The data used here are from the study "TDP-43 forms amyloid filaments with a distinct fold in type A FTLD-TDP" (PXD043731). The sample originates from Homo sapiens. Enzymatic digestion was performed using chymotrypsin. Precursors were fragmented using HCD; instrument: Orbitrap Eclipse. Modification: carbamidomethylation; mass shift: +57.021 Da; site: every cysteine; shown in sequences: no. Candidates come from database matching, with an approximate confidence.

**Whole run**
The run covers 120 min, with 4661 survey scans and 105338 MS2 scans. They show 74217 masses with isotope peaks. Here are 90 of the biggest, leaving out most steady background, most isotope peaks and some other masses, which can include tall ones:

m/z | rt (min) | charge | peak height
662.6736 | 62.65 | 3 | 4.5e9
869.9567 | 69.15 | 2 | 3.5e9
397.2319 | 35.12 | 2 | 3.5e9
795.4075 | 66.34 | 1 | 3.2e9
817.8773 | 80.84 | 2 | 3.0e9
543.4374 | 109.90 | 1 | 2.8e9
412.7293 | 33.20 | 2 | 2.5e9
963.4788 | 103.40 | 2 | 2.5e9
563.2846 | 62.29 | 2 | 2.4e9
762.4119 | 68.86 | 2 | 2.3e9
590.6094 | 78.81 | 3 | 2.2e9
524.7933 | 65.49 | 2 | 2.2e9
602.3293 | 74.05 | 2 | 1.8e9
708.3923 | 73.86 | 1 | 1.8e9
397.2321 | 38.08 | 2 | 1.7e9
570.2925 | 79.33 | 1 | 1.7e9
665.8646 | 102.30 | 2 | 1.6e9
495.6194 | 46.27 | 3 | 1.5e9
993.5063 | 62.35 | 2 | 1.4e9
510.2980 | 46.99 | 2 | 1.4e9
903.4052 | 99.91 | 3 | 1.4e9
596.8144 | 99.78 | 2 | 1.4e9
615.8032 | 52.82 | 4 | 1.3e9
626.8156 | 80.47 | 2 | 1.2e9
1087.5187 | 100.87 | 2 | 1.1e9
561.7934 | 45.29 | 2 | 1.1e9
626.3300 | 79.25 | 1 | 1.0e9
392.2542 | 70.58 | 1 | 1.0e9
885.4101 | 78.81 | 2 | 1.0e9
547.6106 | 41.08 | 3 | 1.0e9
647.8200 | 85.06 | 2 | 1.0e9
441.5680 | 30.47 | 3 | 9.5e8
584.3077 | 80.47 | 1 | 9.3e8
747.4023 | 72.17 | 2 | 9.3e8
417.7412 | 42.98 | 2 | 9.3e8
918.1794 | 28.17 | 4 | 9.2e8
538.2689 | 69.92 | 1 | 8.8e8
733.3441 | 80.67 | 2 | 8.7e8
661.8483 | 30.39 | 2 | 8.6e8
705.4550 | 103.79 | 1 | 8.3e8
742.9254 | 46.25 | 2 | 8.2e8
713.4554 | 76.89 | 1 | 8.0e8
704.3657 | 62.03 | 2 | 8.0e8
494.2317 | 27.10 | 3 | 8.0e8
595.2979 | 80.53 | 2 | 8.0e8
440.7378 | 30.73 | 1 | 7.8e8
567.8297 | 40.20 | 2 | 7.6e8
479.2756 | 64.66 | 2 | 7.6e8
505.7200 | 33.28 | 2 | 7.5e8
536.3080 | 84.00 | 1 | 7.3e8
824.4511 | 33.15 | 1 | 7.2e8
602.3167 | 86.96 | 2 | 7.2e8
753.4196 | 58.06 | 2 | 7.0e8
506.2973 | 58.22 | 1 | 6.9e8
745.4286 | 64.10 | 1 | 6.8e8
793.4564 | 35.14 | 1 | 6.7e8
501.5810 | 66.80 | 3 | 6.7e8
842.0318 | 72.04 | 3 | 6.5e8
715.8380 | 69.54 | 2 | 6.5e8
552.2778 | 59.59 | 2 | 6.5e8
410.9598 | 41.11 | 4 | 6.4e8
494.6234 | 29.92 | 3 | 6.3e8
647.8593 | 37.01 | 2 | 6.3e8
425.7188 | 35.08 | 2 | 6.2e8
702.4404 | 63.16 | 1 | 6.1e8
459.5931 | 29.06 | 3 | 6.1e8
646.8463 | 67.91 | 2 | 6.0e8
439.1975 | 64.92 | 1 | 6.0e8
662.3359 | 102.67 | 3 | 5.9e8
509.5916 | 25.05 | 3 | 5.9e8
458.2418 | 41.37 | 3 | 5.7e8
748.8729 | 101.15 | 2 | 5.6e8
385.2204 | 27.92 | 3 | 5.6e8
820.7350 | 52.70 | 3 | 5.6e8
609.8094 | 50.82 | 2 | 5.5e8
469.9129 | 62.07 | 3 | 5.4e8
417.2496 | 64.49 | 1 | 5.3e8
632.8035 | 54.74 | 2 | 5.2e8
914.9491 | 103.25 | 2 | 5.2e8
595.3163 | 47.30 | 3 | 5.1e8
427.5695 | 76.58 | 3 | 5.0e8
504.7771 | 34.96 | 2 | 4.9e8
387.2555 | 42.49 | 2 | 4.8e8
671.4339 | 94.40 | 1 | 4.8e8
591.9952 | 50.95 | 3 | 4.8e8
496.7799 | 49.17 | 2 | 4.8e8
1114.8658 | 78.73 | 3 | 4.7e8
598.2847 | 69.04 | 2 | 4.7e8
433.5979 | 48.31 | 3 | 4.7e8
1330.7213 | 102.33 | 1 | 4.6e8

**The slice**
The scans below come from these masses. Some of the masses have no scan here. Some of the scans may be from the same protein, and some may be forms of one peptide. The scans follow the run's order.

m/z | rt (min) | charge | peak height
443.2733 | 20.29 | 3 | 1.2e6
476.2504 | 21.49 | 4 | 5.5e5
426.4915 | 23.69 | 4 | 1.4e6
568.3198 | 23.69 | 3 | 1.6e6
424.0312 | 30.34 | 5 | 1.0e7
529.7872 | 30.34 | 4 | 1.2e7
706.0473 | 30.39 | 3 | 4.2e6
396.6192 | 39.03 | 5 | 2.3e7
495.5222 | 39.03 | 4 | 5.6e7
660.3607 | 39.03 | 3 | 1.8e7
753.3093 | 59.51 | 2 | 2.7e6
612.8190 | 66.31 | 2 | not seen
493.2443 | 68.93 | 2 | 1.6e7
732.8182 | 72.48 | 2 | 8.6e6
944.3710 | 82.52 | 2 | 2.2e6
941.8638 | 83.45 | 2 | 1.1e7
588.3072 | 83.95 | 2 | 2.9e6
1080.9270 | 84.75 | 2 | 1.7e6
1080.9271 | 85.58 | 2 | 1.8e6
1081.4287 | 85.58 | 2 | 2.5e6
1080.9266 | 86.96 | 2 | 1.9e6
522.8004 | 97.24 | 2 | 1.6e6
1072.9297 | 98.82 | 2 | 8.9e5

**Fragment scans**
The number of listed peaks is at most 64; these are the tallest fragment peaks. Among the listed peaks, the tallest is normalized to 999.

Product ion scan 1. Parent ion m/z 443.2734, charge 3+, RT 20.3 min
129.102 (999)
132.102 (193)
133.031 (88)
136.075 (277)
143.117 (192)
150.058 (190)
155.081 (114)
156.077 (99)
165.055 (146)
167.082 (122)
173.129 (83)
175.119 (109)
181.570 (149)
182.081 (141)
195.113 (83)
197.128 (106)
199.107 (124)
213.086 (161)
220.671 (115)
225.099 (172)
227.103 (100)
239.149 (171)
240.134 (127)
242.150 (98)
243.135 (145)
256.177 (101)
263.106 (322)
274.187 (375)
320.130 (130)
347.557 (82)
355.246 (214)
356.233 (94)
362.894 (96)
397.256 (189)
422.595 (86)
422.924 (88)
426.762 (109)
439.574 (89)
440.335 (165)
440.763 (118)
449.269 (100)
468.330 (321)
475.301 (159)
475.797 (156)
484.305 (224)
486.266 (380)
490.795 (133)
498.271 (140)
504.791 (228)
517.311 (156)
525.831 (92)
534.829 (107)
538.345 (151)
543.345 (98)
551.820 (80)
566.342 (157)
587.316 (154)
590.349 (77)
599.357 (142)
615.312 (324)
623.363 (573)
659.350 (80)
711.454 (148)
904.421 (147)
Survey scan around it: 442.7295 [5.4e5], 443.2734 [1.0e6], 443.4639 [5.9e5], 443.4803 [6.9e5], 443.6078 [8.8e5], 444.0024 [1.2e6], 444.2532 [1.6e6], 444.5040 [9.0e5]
Peak identities: 486.266: KQTQ internal, 468.330: b4, 484.305: b8++, 355.246: b3, 132.102: y1, 239.149: b2-NH3, 440.335: a4, 475.301: b8-H2O++, 475.797: b8-NH3++, 711.454: b6, 243.135: y2-NH3, 599.357: y5-H2O, 534.829: b9++, 256.177: b2, 242.150: y2-H2O, 356.233: b6++, 525.831: b9-H2O++, 590.349: b10-NH3++
Call: VRVIKDKQTQL (confidence 0.99)
From: RNA-binding protein 10 (RBM10, P98175)

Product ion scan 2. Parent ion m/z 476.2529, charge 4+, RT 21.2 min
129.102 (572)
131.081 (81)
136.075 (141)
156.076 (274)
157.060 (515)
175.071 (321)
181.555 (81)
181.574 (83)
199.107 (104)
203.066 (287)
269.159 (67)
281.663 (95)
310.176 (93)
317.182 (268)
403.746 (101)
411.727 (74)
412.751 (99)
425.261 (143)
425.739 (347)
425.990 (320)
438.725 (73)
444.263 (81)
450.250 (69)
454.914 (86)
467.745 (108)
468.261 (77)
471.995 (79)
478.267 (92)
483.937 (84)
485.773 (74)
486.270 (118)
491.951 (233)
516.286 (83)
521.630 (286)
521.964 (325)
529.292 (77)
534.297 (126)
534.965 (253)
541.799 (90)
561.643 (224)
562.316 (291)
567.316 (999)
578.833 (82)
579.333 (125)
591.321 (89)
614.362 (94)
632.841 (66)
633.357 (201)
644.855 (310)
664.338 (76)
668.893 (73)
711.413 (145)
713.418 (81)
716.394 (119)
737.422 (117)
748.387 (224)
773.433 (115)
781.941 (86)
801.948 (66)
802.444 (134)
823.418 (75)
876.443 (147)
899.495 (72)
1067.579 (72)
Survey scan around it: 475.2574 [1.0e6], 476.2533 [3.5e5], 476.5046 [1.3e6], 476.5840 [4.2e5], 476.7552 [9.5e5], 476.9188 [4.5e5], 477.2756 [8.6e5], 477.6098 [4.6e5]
Peak identities: 567.316: y14+++, 425.739: y14++++, 175.071: a2, 425.990: y14++++ 13C, 562.316: y4, 203.066: b2, 156.076: y1, 317.182: y5++, 534.965: y13+++, 491.951: y12+++, 748.387: y6, 633.357: y5, 876.443: y7, 711.413: PETRVK internal, 425.261: y3, 486.270: ETRV internal, 737.422: y12++, 281.663: y4++, 471.995: prec-NH3++++, 438.725: y7++, 269.159: y2, 801.948: y13++
Call: SDPETRVKIQDAHRLH (confidence 0.99)
From: WD repeat-containing protein 1 (WDR1, O75083)

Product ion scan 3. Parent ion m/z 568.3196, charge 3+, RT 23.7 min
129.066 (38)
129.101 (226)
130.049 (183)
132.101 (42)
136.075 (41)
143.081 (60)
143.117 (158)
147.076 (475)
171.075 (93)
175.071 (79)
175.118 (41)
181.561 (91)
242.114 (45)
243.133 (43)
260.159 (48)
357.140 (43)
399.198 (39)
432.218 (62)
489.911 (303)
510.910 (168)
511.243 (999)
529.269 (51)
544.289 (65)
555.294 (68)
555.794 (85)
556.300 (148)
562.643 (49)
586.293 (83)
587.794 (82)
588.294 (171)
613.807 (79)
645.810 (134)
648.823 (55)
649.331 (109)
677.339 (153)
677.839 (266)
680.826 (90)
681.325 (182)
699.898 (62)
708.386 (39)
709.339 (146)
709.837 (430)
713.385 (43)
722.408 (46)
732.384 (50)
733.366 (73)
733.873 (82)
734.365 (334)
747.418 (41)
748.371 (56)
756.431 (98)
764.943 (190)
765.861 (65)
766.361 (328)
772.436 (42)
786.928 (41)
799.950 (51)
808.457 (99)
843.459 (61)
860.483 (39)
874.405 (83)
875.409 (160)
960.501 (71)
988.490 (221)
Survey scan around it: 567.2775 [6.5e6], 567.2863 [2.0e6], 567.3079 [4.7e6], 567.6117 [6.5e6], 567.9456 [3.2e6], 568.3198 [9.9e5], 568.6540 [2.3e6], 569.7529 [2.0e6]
Compared with scan 1, this peptide measures about 375.14 Da heavier. Shared peaks include that scan's y1. Moved by the same mass, divided by the ion's charge: scan 1's b4 to 843.459 (b8 here), b9++ to 722.408 (b13++ here).
Peak identities: 147.076: a2, 764.943: y13++, 808.457: y14++, 756.431: y13-NH3++, 175.071: b2, 843.459: b8, 799.950: y14-NH3++, 732.384: y6, 562.643: prec-NH3+++, 260.159: y2, 722.408: b13++, 713.385: b13-H2O++, 243.133: y2-NH3, 132.101: y1, 860.483: y7
Call: SSSNVRVIKDKQTQL (confidence 0.90)
From: RNA-binding protein 10 (RBM10, P98175)

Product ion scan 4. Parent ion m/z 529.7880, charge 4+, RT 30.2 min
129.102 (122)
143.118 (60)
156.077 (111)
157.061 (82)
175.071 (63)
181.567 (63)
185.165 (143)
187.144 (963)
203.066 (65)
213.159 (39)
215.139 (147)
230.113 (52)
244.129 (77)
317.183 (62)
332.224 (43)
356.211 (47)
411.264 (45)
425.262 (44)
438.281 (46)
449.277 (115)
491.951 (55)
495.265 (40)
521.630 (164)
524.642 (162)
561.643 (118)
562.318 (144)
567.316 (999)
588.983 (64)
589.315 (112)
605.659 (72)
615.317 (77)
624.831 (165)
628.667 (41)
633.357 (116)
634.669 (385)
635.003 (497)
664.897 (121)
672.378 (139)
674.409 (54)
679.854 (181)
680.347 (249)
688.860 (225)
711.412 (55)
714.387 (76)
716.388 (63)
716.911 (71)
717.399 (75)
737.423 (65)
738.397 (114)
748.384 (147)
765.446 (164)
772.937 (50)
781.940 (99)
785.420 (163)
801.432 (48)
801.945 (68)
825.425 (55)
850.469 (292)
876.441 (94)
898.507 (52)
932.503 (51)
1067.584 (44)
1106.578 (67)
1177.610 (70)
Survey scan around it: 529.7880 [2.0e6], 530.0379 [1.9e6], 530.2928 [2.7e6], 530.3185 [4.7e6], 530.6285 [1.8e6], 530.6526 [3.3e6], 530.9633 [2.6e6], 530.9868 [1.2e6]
Compared with scan 2, this peptide measures about 214.14 Da heavier. Recurring here: scan 2's y5, y5++, y6, y7, y12++, y12+++, y13++ and y14+++.
Peak identities: 567.316: y14+++, 187.144: a2, 635.003: y16+++ 13C, 634.669: y16+++, 850.469: y14++, 215.139: b2, 748.384: y6, 562.318: y4, 633.357: y5, 156.077: y1, 876.441: y7, 605.659: y15+++, 801.945: y13++, 203.066: SD internal, 737.423: y12++, 175.071: SD-CO internal, 317.183: y5++, 711.412: PETRVK internal, 491.951: y12+++, 425.262: y3, 495.265: y8++
Call: TLSDPETRVKIQDAHRLH (confidence 0.99)
From: WD repeat-containing protein 1 (WDR1, O75083)

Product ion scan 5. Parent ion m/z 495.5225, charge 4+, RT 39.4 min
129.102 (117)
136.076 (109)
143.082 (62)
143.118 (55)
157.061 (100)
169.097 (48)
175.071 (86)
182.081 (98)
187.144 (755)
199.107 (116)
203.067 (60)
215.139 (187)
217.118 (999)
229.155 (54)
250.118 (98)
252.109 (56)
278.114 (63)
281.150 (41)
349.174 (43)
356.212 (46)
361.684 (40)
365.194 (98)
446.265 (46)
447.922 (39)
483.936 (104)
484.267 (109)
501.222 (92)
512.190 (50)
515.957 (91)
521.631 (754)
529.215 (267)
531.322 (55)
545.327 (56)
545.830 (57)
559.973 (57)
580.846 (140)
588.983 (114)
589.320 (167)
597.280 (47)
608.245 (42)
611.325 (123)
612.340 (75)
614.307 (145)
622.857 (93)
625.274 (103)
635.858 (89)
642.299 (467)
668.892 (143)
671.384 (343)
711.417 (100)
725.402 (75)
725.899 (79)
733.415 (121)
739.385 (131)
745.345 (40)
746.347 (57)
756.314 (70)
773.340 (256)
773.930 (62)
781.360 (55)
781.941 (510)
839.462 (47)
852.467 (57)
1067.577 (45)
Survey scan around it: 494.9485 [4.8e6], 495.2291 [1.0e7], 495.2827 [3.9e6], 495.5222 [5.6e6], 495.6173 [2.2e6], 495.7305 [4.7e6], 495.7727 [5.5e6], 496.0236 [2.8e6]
Against scan 4, this peptide measures about 137.06 Da lighter. The peaks in common include scan 4's b2. Moved by the same mass, divided by the ion's charge: scan 4's y6 to 611.325 (y5 here), y7 to 739.385 (y6 here), y12++ to 668.892 (y11++ here), y12+++ to 446.265 (y11+++ here), y13++ to 733.415 (y12++ here).
Peak identities: 187.144: a2, 521.631: y13+++, 781.941: y13++, 215.139: b2, 589.320: y15+++ 13C, 668.892: y11++, 739.385: y6, 611.325: y5, 733.415: y12++, 588.983: y15+++, 711.417: PETRVK internal, 612.340: b11-NH3++, 852.467: y7, 559.973: y14+++, 839.462: y14++, 446.265: y11+++, 361.684: y6-NH3++
Call: TLSDPETRVKIQDAHRL (confidence 0.99)
From: WD repeat-containing protein 1 (WDR1, O75083)

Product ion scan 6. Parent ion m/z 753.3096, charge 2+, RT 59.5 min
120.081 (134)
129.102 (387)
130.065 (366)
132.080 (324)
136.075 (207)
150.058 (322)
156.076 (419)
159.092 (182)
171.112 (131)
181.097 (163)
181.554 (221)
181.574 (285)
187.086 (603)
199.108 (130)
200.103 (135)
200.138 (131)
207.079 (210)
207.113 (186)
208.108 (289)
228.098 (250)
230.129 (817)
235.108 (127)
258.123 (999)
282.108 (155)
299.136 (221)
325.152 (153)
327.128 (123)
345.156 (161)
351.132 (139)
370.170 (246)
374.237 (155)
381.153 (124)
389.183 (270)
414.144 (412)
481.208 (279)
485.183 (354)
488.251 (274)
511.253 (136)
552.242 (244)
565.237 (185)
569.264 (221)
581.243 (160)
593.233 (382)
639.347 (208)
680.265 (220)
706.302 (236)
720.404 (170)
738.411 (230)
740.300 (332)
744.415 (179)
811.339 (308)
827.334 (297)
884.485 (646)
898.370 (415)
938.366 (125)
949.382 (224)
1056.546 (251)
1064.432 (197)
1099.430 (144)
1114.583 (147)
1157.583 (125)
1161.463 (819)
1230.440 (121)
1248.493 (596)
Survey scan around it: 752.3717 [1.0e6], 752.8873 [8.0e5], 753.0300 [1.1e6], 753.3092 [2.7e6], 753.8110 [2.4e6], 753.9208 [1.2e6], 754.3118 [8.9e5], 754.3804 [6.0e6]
Peak identities: 258.123: b2, 1161.463: y11, 230.129: a2, 1248.493: y12, 593.233: PDNEH internal, 740.300: PDNEHF internal, 150.058: y1, 706.302: y7, 949.382: y9, 207.079: y2, 159.092: imm(W), 345.156: b3, 351.132: y4, 120.081: imm(F), 381.153: NEH internal, 327.128: PDN internal
Call: AWSPDNEHFASGGM (confidence 0.99)
From: WD repeat-containing protein 1 (WDR1, O75083)

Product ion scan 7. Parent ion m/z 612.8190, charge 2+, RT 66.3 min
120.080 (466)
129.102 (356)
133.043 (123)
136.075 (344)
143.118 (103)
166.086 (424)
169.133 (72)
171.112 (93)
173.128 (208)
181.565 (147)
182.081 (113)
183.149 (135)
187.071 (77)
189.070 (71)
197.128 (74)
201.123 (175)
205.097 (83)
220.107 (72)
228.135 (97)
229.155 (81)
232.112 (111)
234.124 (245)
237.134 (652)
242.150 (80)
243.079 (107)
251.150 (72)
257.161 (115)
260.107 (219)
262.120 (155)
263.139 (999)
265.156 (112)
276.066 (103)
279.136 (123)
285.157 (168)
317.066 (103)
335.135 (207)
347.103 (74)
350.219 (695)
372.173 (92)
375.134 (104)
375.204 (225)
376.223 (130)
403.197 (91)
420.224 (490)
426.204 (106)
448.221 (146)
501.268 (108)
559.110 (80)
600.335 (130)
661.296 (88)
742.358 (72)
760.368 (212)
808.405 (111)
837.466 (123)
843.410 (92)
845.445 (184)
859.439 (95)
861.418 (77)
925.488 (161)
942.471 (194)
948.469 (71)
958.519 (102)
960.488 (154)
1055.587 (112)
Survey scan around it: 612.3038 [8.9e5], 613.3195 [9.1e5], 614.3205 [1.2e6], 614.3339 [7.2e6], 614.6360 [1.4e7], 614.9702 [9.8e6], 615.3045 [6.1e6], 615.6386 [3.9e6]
Peak identities: 120.080: imm(F), 166.086: y1, 260.107: b2, 760.368: b7, 942.471: b9-H2O, 960.488: b9, 133.043: imm(C(cam)), 265.156: y2, 232.112: a2, 375.134: b3, 859.439: b8, 372.173: b7-NH3++, 661.296: b6, 347.103: CDA internal, 742.358: b7-H2O
Call: VCDASKVVTVF (confidence 0.99)
From: WD repeat-containing protein 1 (WDR1, O75083)

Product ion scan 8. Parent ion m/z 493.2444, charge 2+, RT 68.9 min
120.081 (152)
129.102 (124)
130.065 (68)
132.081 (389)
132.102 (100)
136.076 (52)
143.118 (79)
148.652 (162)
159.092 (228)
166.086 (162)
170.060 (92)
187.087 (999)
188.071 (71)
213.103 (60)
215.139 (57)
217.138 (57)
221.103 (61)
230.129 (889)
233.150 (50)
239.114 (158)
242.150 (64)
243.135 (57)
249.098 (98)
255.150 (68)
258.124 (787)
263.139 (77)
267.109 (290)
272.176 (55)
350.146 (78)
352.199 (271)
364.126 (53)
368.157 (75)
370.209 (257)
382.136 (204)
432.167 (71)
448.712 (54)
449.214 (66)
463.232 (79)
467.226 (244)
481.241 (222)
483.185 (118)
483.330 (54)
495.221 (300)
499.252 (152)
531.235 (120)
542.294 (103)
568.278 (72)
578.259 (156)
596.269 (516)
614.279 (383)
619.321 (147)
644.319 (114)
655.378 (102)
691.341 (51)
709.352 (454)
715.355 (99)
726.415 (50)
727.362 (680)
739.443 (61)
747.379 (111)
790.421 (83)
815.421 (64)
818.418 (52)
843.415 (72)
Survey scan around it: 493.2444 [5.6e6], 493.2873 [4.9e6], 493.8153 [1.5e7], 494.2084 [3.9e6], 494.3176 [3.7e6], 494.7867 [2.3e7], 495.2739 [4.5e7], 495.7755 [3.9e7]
Peak identities: 230.129: a2, 258.124: b2, 727.362: y6, 596.269: y5-H2O, 709.352: y6-H2O, 614.279: y5, 495.221: LDEH internal, 267.109: EH internal, 352.199: y3-H2O, 370.209: y3, 159.092: imm(W), 481.241: y4-H2O, 382.136: DEH internal, 239.114: HT internal, 499.252: y4, 483.185: DEHT internal, 132.102: y1, 249.098: EH-H2O internal, 350.146: EHT-H2O internal, 368.157: EHT internal, 221.103: HT-H2O internal, 215.139: y2-H2O, 364.126: DEH-H2O internal, 233.150: y2
Call: AWLDEHTL with an M+1 precursor (confidence 0.99)
From: WD repeat-containing protein 1 (WDR1, O75083)

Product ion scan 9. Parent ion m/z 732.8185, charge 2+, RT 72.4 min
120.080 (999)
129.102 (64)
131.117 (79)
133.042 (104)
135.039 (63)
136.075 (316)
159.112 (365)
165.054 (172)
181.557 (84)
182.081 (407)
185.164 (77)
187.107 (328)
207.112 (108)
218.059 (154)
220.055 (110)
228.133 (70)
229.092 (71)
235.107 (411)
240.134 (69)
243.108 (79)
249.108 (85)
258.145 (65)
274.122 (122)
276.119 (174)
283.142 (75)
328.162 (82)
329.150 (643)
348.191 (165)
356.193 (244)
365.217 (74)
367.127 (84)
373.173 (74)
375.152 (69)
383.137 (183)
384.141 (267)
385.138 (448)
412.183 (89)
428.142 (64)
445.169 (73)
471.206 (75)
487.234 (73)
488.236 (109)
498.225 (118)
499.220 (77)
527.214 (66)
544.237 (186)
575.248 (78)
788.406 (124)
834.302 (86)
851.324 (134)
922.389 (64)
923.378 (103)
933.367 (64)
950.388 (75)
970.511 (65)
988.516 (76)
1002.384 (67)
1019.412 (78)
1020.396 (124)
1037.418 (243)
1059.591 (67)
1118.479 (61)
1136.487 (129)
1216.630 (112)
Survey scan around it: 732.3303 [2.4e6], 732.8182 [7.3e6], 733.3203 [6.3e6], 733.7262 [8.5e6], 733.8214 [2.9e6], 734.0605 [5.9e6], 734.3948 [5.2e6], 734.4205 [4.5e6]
Peak identities: 120.080: imm(F), 329.150: y2, 182.081: y1, 159.112: a2, 187.107: b2, 136.075: imm(Y), 1037.418: b10, 1136.487: b11, 1020.396: b10-NH3, 923.378: b9, 412.183: b5-H2O, 328.162: NNV internal, 575.248: b6-H2O, 1019.412: b10-H2O, 373.173: b4, 445.169: SENN internal, 229.092: NN internal, 240.134: b3-H2O, 258.145: b3, 1118.479: b11-H2O
Call: SVADGYSENNVFY (confidence 0.99)
From: WD repeat-containing protein 1 (WDR1, O75083)

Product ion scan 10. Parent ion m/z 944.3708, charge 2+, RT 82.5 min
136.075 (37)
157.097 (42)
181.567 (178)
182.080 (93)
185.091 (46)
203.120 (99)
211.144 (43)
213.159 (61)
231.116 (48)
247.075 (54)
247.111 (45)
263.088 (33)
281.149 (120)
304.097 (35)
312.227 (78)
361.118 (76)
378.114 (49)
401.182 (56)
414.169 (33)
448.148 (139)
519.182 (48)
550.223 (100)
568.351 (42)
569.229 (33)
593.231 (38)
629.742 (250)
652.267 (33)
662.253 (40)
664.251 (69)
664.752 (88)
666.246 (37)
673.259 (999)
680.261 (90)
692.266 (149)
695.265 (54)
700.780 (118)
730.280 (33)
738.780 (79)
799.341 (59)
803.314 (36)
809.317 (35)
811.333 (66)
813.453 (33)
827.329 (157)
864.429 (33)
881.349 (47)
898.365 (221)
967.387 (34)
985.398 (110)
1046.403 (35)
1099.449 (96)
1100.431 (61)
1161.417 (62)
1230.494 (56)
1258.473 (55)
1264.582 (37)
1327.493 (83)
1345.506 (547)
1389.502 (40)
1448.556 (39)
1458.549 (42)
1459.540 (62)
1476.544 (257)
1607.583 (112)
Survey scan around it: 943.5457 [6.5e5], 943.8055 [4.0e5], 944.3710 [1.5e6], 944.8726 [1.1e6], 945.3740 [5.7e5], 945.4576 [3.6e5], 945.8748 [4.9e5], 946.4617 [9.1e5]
Peak identities: 673.259: b13++, 1345.506: b13, 1476.544: b14, 898.365: b8, 827.329: b7, 281.149: y2, 1607.583: b15, 985.398: b9, 550.223: b11++, 203.120: MV-CO internal, 1099.449: b11, 182.080: y1, 680.261: b6, 664.752: b13-H2O++ 13C, 1327.493: b13-H2O, 738.780: b14++, 361.118: GGMD internal, 664.251: b13-H2O++, 1459.540: b14-H2O 13C, 247.075: MD internal, 378.114: MDM internal, 231.116: MV internal, 185.091: b2, 1458.549: b14-H2O, 157.097: a2, 662.253: b6-H2O, 1448.556: a14, 593.231: PDNEH internal, 136.075: imm(Y), 304.097: GMD internal, 809.317: b7-H2O, 967.387: b9-H2O, 652.267: a6, 263.088: MM internal
Call: SPDNEHFASGGMDMMVY (confidence 0.99)
From: WD repeat-containing protein 1 (WDR1, O75083)

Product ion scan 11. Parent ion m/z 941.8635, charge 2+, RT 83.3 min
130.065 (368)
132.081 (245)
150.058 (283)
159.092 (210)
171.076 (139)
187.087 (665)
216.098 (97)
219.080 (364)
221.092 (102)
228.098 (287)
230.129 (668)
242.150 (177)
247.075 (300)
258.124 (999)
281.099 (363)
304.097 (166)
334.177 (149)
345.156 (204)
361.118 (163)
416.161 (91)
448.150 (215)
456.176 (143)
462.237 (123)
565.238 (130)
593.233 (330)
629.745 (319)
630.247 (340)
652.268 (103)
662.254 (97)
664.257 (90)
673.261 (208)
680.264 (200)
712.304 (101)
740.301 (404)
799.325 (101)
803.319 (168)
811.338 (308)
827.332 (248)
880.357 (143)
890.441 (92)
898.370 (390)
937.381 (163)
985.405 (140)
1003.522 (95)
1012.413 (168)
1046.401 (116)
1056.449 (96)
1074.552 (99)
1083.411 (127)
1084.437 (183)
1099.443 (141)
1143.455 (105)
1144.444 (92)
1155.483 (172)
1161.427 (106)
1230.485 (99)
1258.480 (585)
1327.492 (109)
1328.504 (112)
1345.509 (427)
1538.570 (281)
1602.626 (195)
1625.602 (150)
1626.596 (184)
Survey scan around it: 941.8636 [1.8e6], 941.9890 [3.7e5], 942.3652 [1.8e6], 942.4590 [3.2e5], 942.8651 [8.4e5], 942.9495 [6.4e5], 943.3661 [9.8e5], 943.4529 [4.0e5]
Relative to scan 6, this peptide measures about 377.11 Da heavier. Recurring here: scan 6's b2, b3 and y1. Moved by the same mass: that scan's y7 to 1083.411 (y10 here), y11 to 1538.570 (y14 here), y12 to 1625.602 (y15 here).
Peak identities: 258.124: b2, 230.129: a2, 740.301: PDNEHF internal, 281.099: y2, 593.233: PDNEH internal, 150.058: y1, 1538.570: y14, 159.092: imm(W), 345.156: b3, 1602.626: b15, 1626.596: y15 13C, 1155.483: b10, 304.097: GMD internal, 361.118: GGMD internal, 937.381: b8, 1625.602: y15, 456.176: PDNE internal, 1083.411: y10, 216.098: ASG internal
Call: AWSPDNEHFASGGMDMM (confidence 0.99)
From: WD repeat-containing protein 1 (WDR1, O75083)

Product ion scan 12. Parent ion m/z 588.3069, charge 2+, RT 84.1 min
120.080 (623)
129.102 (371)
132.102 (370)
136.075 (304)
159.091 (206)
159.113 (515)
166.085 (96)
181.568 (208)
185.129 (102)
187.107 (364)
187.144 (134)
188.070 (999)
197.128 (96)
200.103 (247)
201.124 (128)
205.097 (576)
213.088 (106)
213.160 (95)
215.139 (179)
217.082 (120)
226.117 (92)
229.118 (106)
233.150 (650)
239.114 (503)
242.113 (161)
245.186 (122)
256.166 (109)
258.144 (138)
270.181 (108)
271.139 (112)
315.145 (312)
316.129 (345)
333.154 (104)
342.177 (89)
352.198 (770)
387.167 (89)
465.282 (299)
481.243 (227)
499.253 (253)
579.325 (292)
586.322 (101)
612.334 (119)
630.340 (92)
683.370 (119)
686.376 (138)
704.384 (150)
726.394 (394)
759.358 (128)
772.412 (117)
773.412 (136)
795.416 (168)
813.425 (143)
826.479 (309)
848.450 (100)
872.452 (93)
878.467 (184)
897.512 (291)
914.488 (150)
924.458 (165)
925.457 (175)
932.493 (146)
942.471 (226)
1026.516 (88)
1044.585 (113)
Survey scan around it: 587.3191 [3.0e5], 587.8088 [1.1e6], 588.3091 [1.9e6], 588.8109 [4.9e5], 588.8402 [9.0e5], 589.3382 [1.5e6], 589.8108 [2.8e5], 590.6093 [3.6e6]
Peak identities: 205.097: y1, 159.113: a2, 187.107: b2, 316.129: y2-NH3, 315.145: y2-H2O, 499.253: b6-H2O, 159.091: imm(W), 813.425: y8-H2O, 258.144: b3, 683.370: b8-H2O, 612.334: b7-H2O, 772.412: b9, 271.139: AAQ internal, 256.166: AIA internal, 333.154: y2, 630.340: b7, 387.167: y3-NH3, 342.177: AAAQ internal
Call: SVASTAIAAAQW (confidence 0.99)
From: RNA-binding protein 10 (RBM10, P98175) (or a close relative)

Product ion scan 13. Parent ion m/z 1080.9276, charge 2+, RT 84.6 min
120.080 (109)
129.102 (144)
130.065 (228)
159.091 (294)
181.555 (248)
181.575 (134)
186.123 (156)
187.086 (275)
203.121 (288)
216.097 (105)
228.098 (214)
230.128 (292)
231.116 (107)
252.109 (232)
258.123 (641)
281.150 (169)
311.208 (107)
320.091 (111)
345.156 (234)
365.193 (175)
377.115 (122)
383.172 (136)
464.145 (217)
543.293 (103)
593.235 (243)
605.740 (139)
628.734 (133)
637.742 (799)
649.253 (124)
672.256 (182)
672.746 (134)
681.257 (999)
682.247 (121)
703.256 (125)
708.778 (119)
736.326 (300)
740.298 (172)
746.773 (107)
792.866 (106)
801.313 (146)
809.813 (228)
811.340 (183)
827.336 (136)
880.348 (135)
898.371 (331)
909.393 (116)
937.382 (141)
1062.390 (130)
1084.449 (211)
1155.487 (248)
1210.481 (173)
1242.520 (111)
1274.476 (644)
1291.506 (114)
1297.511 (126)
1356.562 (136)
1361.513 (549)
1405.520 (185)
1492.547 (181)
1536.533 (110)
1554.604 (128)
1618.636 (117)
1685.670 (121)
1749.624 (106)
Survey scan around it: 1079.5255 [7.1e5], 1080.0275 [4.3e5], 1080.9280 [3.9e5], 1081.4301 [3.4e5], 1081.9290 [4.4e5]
Compared with scan 10, the neutral mass is about 273.11 Da heavier. Recurring here: that scan's y2. Shifted by that mass, divided by the ion's charge: scan 10's b13 to 1618.636 (b15 here), b13++ to 809.813 (b15++ here).
Peak identities: 258.123: b2, 159.091: imm(W), 230.128: a2, 1155.487: b10, 593.235: PDNEH internal, 345.156: b3, 809.813: b15++, 1084.449: b9, 740.298: PDNEHF internal, 281.150: y2, 937.382: b8, 1356.562: b13, 377.115: GGM[Oxidation]D internal, 1685.670: b16-CH4SO, 1618.636: b15, 320.091: GM[Oxidation]D internal, 1242.520: b11, 120.080: imm(F), 216.097: ASG internal
Call: AWSPDNEHFASGGM[Oxidation]DMMVY (confidence 0.95)
From: WD repeat-containing protein 1 (WDR1, O75083)

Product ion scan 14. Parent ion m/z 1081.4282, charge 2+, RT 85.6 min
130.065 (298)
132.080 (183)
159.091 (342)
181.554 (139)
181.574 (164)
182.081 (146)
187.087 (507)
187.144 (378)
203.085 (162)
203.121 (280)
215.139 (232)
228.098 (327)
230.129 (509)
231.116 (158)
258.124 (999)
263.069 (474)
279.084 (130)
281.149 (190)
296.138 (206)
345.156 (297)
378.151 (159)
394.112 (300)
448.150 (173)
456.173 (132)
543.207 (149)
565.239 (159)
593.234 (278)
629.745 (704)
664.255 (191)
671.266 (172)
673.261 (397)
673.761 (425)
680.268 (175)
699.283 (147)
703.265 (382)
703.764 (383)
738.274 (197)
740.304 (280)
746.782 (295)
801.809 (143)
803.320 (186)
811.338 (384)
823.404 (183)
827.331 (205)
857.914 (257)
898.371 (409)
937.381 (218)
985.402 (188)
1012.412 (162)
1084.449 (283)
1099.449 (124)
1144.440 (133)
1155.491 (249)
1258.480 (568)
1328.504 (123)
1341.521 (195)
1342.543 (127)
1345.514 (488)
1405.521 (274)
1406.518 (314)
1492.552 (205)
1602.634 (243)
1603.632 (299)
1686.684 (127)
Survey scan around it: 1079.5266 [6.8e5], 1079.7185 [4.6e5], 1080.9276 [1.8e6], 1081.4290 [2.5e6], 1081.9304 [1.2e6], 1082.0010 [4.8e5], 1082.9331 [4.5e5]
Peak identities: 258.124: b2, 230.129: a2, 159.091: imm(W), 394.112: DMM[Oxidation] internal, 1603.632: b15 13C, 345.156: b3, 1084.449: b9, 740.304: PDNEHF internal, 593.234: PDNEH internal, 1155.491: b10, 1602.634: b15, 937.381: b8, 281.149: y2, 378.151: MM[Oxidation]V internal, 182.081: y1, 801.809: b15++, 456.173: PDNE internal
Call: AWSPDNEHFASGGMDMM[Oxidation]VY with an M+1 precursor (confidence 0.55); else AWSPDNEHFASGGMDM[Oxidation]MVY with an M+1 precursor (confidence 0.40)
The fragments leave the site open.
From: WD repeat-containing protein 1 (WDR1, O75083)

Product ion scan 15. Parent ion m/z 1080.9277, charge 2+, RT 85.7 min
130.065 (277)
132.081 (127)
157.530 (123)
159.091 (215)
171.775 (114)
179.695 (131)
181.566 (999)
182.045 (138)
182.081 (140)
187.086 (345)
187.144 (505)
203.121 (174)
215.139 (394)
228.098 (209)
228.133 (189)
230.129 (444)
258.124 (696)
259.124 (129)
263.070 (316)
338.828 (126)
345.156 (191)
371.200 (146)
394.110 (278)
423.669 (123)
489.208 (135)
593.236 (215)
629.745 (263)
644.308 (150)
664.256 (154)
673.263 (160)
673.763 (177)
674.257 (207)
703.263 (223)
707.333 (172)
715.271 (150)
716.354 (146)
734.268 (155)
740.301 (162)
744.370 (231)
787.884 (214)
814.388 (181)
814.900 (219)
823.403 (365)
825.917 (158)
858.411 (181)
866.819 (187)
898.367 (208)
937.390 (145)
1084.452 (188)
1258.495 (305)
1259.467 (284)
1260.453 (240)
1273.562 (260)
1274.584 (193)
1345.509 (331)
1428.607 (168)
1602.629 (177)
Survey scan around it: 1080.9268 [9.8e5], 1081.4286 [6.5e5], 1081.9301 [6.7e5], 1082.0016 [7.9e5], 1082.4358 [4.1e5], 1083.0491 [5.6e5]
Peak identities: 258.124: b2, 230.129: a2, 159.091: imm(W), 674.257: y5, 345.156: b3, 1084.452: b9, 866.819: b16-NH3++, 1602.629: b15, 937.390: b8, 182.081: y1
Call: AWSPDNEHFASGGMDM[Oxidation]MVY (confidence 0.45); else AWSPDNEHFASGGMDMM[Oxidation]VY (confidence 0.40)
The fragments leave the site open.
From: WD repeat-containing protein 1 (WDR1, O75083)

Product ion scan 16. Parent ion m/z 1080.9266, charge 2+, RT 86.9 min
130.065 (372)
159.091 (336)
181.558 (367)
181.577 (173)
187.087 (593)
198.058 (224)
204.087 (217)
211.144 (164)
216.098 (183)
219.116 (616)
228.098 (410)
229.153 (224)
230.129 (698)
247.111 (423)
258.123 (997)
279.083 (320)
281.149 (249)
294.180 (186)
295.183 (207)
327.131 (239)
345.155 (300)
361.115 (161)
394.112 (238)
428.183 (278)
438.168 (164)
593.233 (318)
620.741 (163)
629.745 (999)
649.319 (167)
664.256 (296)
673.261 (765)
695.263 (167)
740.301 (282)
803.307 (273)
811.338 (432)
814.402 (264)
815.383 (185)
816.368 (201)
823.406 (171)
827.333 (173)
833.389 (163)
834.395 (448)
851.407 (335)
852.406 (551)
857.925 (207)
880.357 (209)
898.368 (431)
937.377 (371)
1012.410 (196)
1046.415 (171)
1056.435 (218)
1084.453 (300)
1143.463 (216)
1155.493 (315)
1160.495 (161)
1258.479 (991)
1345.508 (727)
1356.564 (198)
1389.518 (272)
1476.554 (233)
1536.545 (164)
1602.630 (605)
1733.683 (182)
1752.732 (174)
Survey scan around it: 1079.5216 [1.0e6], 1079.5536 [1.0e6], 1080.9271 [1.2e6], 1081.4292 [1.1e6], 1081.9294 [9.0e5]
Same precursor as scan 13, but 2 min later. A modification may sit on another residue here, which would move the fragments between the two sites. The peaks in common include that scan's b2, b3, b8, b9, b10, b13 and y2.
Peak identities: 258.123: b2, 230.129: a2, 1602.630: b15, 937.377: b8, 159.091: imm(W), 593.233: PDNEH internal, 1155.493: b10, 345.155: b3, 1084.453: b9, 740.301: PDNEHF internal, 428.183: y3, 281.149: y2, 327.131: PDN internal, 394.112: DMM[Oxidation] internal, 1356.564: b13, 216.098: ASG internal, 1733.683: b16, 361.115: GGMD internal
Call: AWSPDNEHFASGGMDMM[Oxidation]VY (confidence 0.95)
From: WD repeat-containing protein 1 (WDR1, O75083)

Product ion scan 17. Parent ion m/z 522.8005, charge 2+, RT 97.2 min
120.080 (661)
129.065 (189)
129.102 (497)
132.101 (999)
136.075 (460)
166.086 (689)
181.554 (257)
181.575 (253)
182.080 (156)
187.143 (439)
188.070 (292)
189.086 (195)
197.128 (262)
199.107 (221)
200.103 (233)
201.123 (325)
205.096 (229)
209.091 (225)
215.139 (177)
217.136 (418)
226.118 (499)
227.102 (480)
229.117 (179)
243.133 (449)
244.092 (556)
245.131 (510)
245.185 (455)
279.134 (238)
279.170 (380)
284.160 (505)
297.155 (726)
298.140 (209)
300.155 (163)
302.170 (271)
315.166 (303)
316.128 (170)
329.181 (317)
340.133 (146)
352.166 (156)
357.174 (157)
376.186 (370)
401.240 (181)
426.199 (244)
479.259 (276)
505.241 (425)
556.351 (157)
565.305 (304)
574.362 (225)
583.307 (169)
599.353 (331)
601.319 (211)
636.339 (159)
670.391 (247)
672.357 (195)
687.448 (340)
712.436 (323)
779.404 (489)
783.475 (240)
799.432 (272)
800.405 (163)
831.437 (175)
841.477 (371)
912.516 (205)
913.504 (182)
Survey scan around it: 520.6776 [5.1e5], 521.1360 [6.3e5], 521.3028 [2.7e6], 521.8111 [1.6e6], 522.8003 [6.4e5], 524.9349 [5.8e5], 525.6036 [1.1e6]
Peak identities: 132.101: y1, 284.160: b3-H2O, 245.185: y2, 302.170: b3, 601.319: b6, 189.086: b2, 672.357: b7, 913.504: b9, 401.240: b4, 583.307: b6-H2O, 800.405: b8
Call: STIVEAAQLL (confidence 0.99)
From: RNA-binding protein 10 (RBM10, P98175)

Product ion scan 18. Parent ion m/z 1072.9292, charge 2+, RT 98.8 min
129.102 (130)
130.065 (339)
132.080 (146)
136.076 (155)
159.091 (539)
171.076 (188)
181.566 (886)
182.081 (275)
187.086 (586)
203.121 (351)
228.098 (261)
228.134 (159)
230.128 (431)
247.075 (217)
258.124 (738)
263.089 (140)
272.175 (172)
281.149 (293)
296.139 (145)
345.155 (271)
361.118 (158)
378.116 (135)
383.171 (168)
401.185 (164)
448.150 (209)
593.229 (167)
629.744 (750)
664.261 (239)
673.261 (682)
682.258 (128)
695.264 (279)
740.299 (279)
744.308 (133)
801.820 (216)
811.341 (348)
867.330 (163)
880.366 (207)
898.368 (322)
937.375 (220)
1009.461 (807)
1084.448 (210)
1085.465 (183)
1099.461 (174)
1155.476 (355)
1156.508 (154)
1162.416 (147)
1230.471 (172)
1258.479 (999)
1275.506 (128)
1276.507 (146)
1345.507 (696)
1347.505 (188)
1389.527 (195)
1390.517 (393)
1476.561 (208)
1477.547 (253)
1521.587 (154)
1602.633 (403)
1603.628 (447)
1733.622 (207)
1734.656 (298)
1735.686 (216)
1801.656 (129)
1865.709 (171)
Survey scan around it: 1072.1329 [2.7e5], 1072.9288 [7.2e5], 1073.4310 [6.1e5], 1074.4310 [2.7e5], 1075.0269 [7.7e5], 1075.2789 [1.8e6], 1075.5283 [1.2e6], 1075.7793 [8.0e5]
Compared with scan 16, the neutral mass is about 15.99 Da lighter. Recurring here: that scan's b2, b3, b8, b9, b10, b15 and y2.
Peak identities: 258.124: b2, 673.261: y12++, 159.091: imm(W), 1603.628: b15 13C, 230.128: a2, 1602.633: b15, 1155.476: b10, 281.149: y2, 740.299: PDNEHF internal, 182.081: y1, 345.155: b3, 664.261: y12-H2O++, 937.375: b8, 801.820: b15++, 1084.448: b9, 593.229: PDNEH internal, 867.330: b16++, 361.118: GGMD internal, 136.076: imm(Y), 378.116: MDM internal, 744.308: b14++
Call: AWSPDNEHFASGGMDMMVY (confidence 0.99)
From: WD repeat-containing protein 1 (WDR1, O75083)

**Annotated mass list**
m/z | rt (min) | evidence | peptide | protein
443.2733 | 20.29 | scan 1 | VRVIKDKQTQL | RBM10
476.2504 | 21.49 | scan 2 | SDPETRVKIQDAHRLH | WDR1
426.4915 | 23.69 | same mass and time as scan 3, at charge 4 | SSSNVRVIKDKQTQL | RBM10
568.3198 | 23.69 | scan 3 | SSSNVRVIKDKQTQL | RBM10
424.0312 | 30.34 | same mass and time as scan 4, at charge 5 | TLSDPETRVKIQDAHRLH | WDR1
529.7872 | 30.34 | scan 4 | TLSDPETRVKIQDAHRLH | WDR1
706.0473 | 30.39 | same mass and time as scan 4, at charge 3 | TLSDPETRVKIQDAHRLH | WDR1
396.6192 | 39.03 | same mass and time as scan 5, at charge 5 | TLSDPETRVKIQDAHRL | WDR1
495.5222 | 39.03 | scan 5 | TLSDPETRVKIQDAHRL | WDR1
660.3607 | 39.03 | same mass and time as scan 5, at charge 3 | TLSDPETRVKIQDAHRL | WDR1
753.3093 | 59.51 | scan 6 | AWSPDNEHFASGGM | WDR1
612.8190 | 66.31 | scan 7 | VCDASKVVTVF | WDR1
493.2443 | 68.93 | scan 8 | AWLDEHTL with an M+1 precursor | WDR1
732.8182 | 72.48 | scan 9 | SVADGYSENNVFY | WDR1
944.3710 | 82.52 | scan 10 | SPDNEHFASGGMDMMVY | WDR1
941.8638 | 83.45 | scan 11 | AWSPDNEHFASGGMDMM | WDR1
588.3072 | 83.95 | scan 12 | SVASTAIAAAQW | RBM10 (or a close relative)
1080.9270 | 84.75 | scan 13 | AWSPDNEHFASGGM[Oxidation]DMMVY | WDR1
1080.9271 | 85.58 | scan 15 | AWSPDNEHFASGGMDM[Oxidation]MVY (site uncertain) | WDR1
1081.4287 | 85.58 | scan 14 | AWSPDNEHFASGGMDMM[Oxidation]VY with an M+1 precursor (site uncertain) | WDR1
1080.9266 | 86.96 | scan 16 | AWSPDNEHFASGGMDMM[Oxidation]VY | WDR1
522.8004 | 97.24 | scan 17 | STIVEAAQLL | RBM10
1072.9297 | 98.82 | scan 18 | AWSPDNEHFASGGMDMMVY | WDR1

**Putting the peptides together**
- Scans 1, 3, 12 and 17: 4 peptides of RNA-binding protein 10 (RBM10, P98175). These scans cover residues 327-341, 351-360 and 401-412 of its 930 residues. 1 of the peptides could also come from a close relative.
- Scans 2, 4, 5, 6, 7, 8, 9, 10, 11, 13, 14, 15, 16 and 18: 10 peptides of WD repeat-containing protein 1 (WDR1, O75083). These scans cover residues 506-529, 539-557, 560-577 and 583-590 of its 606 residues.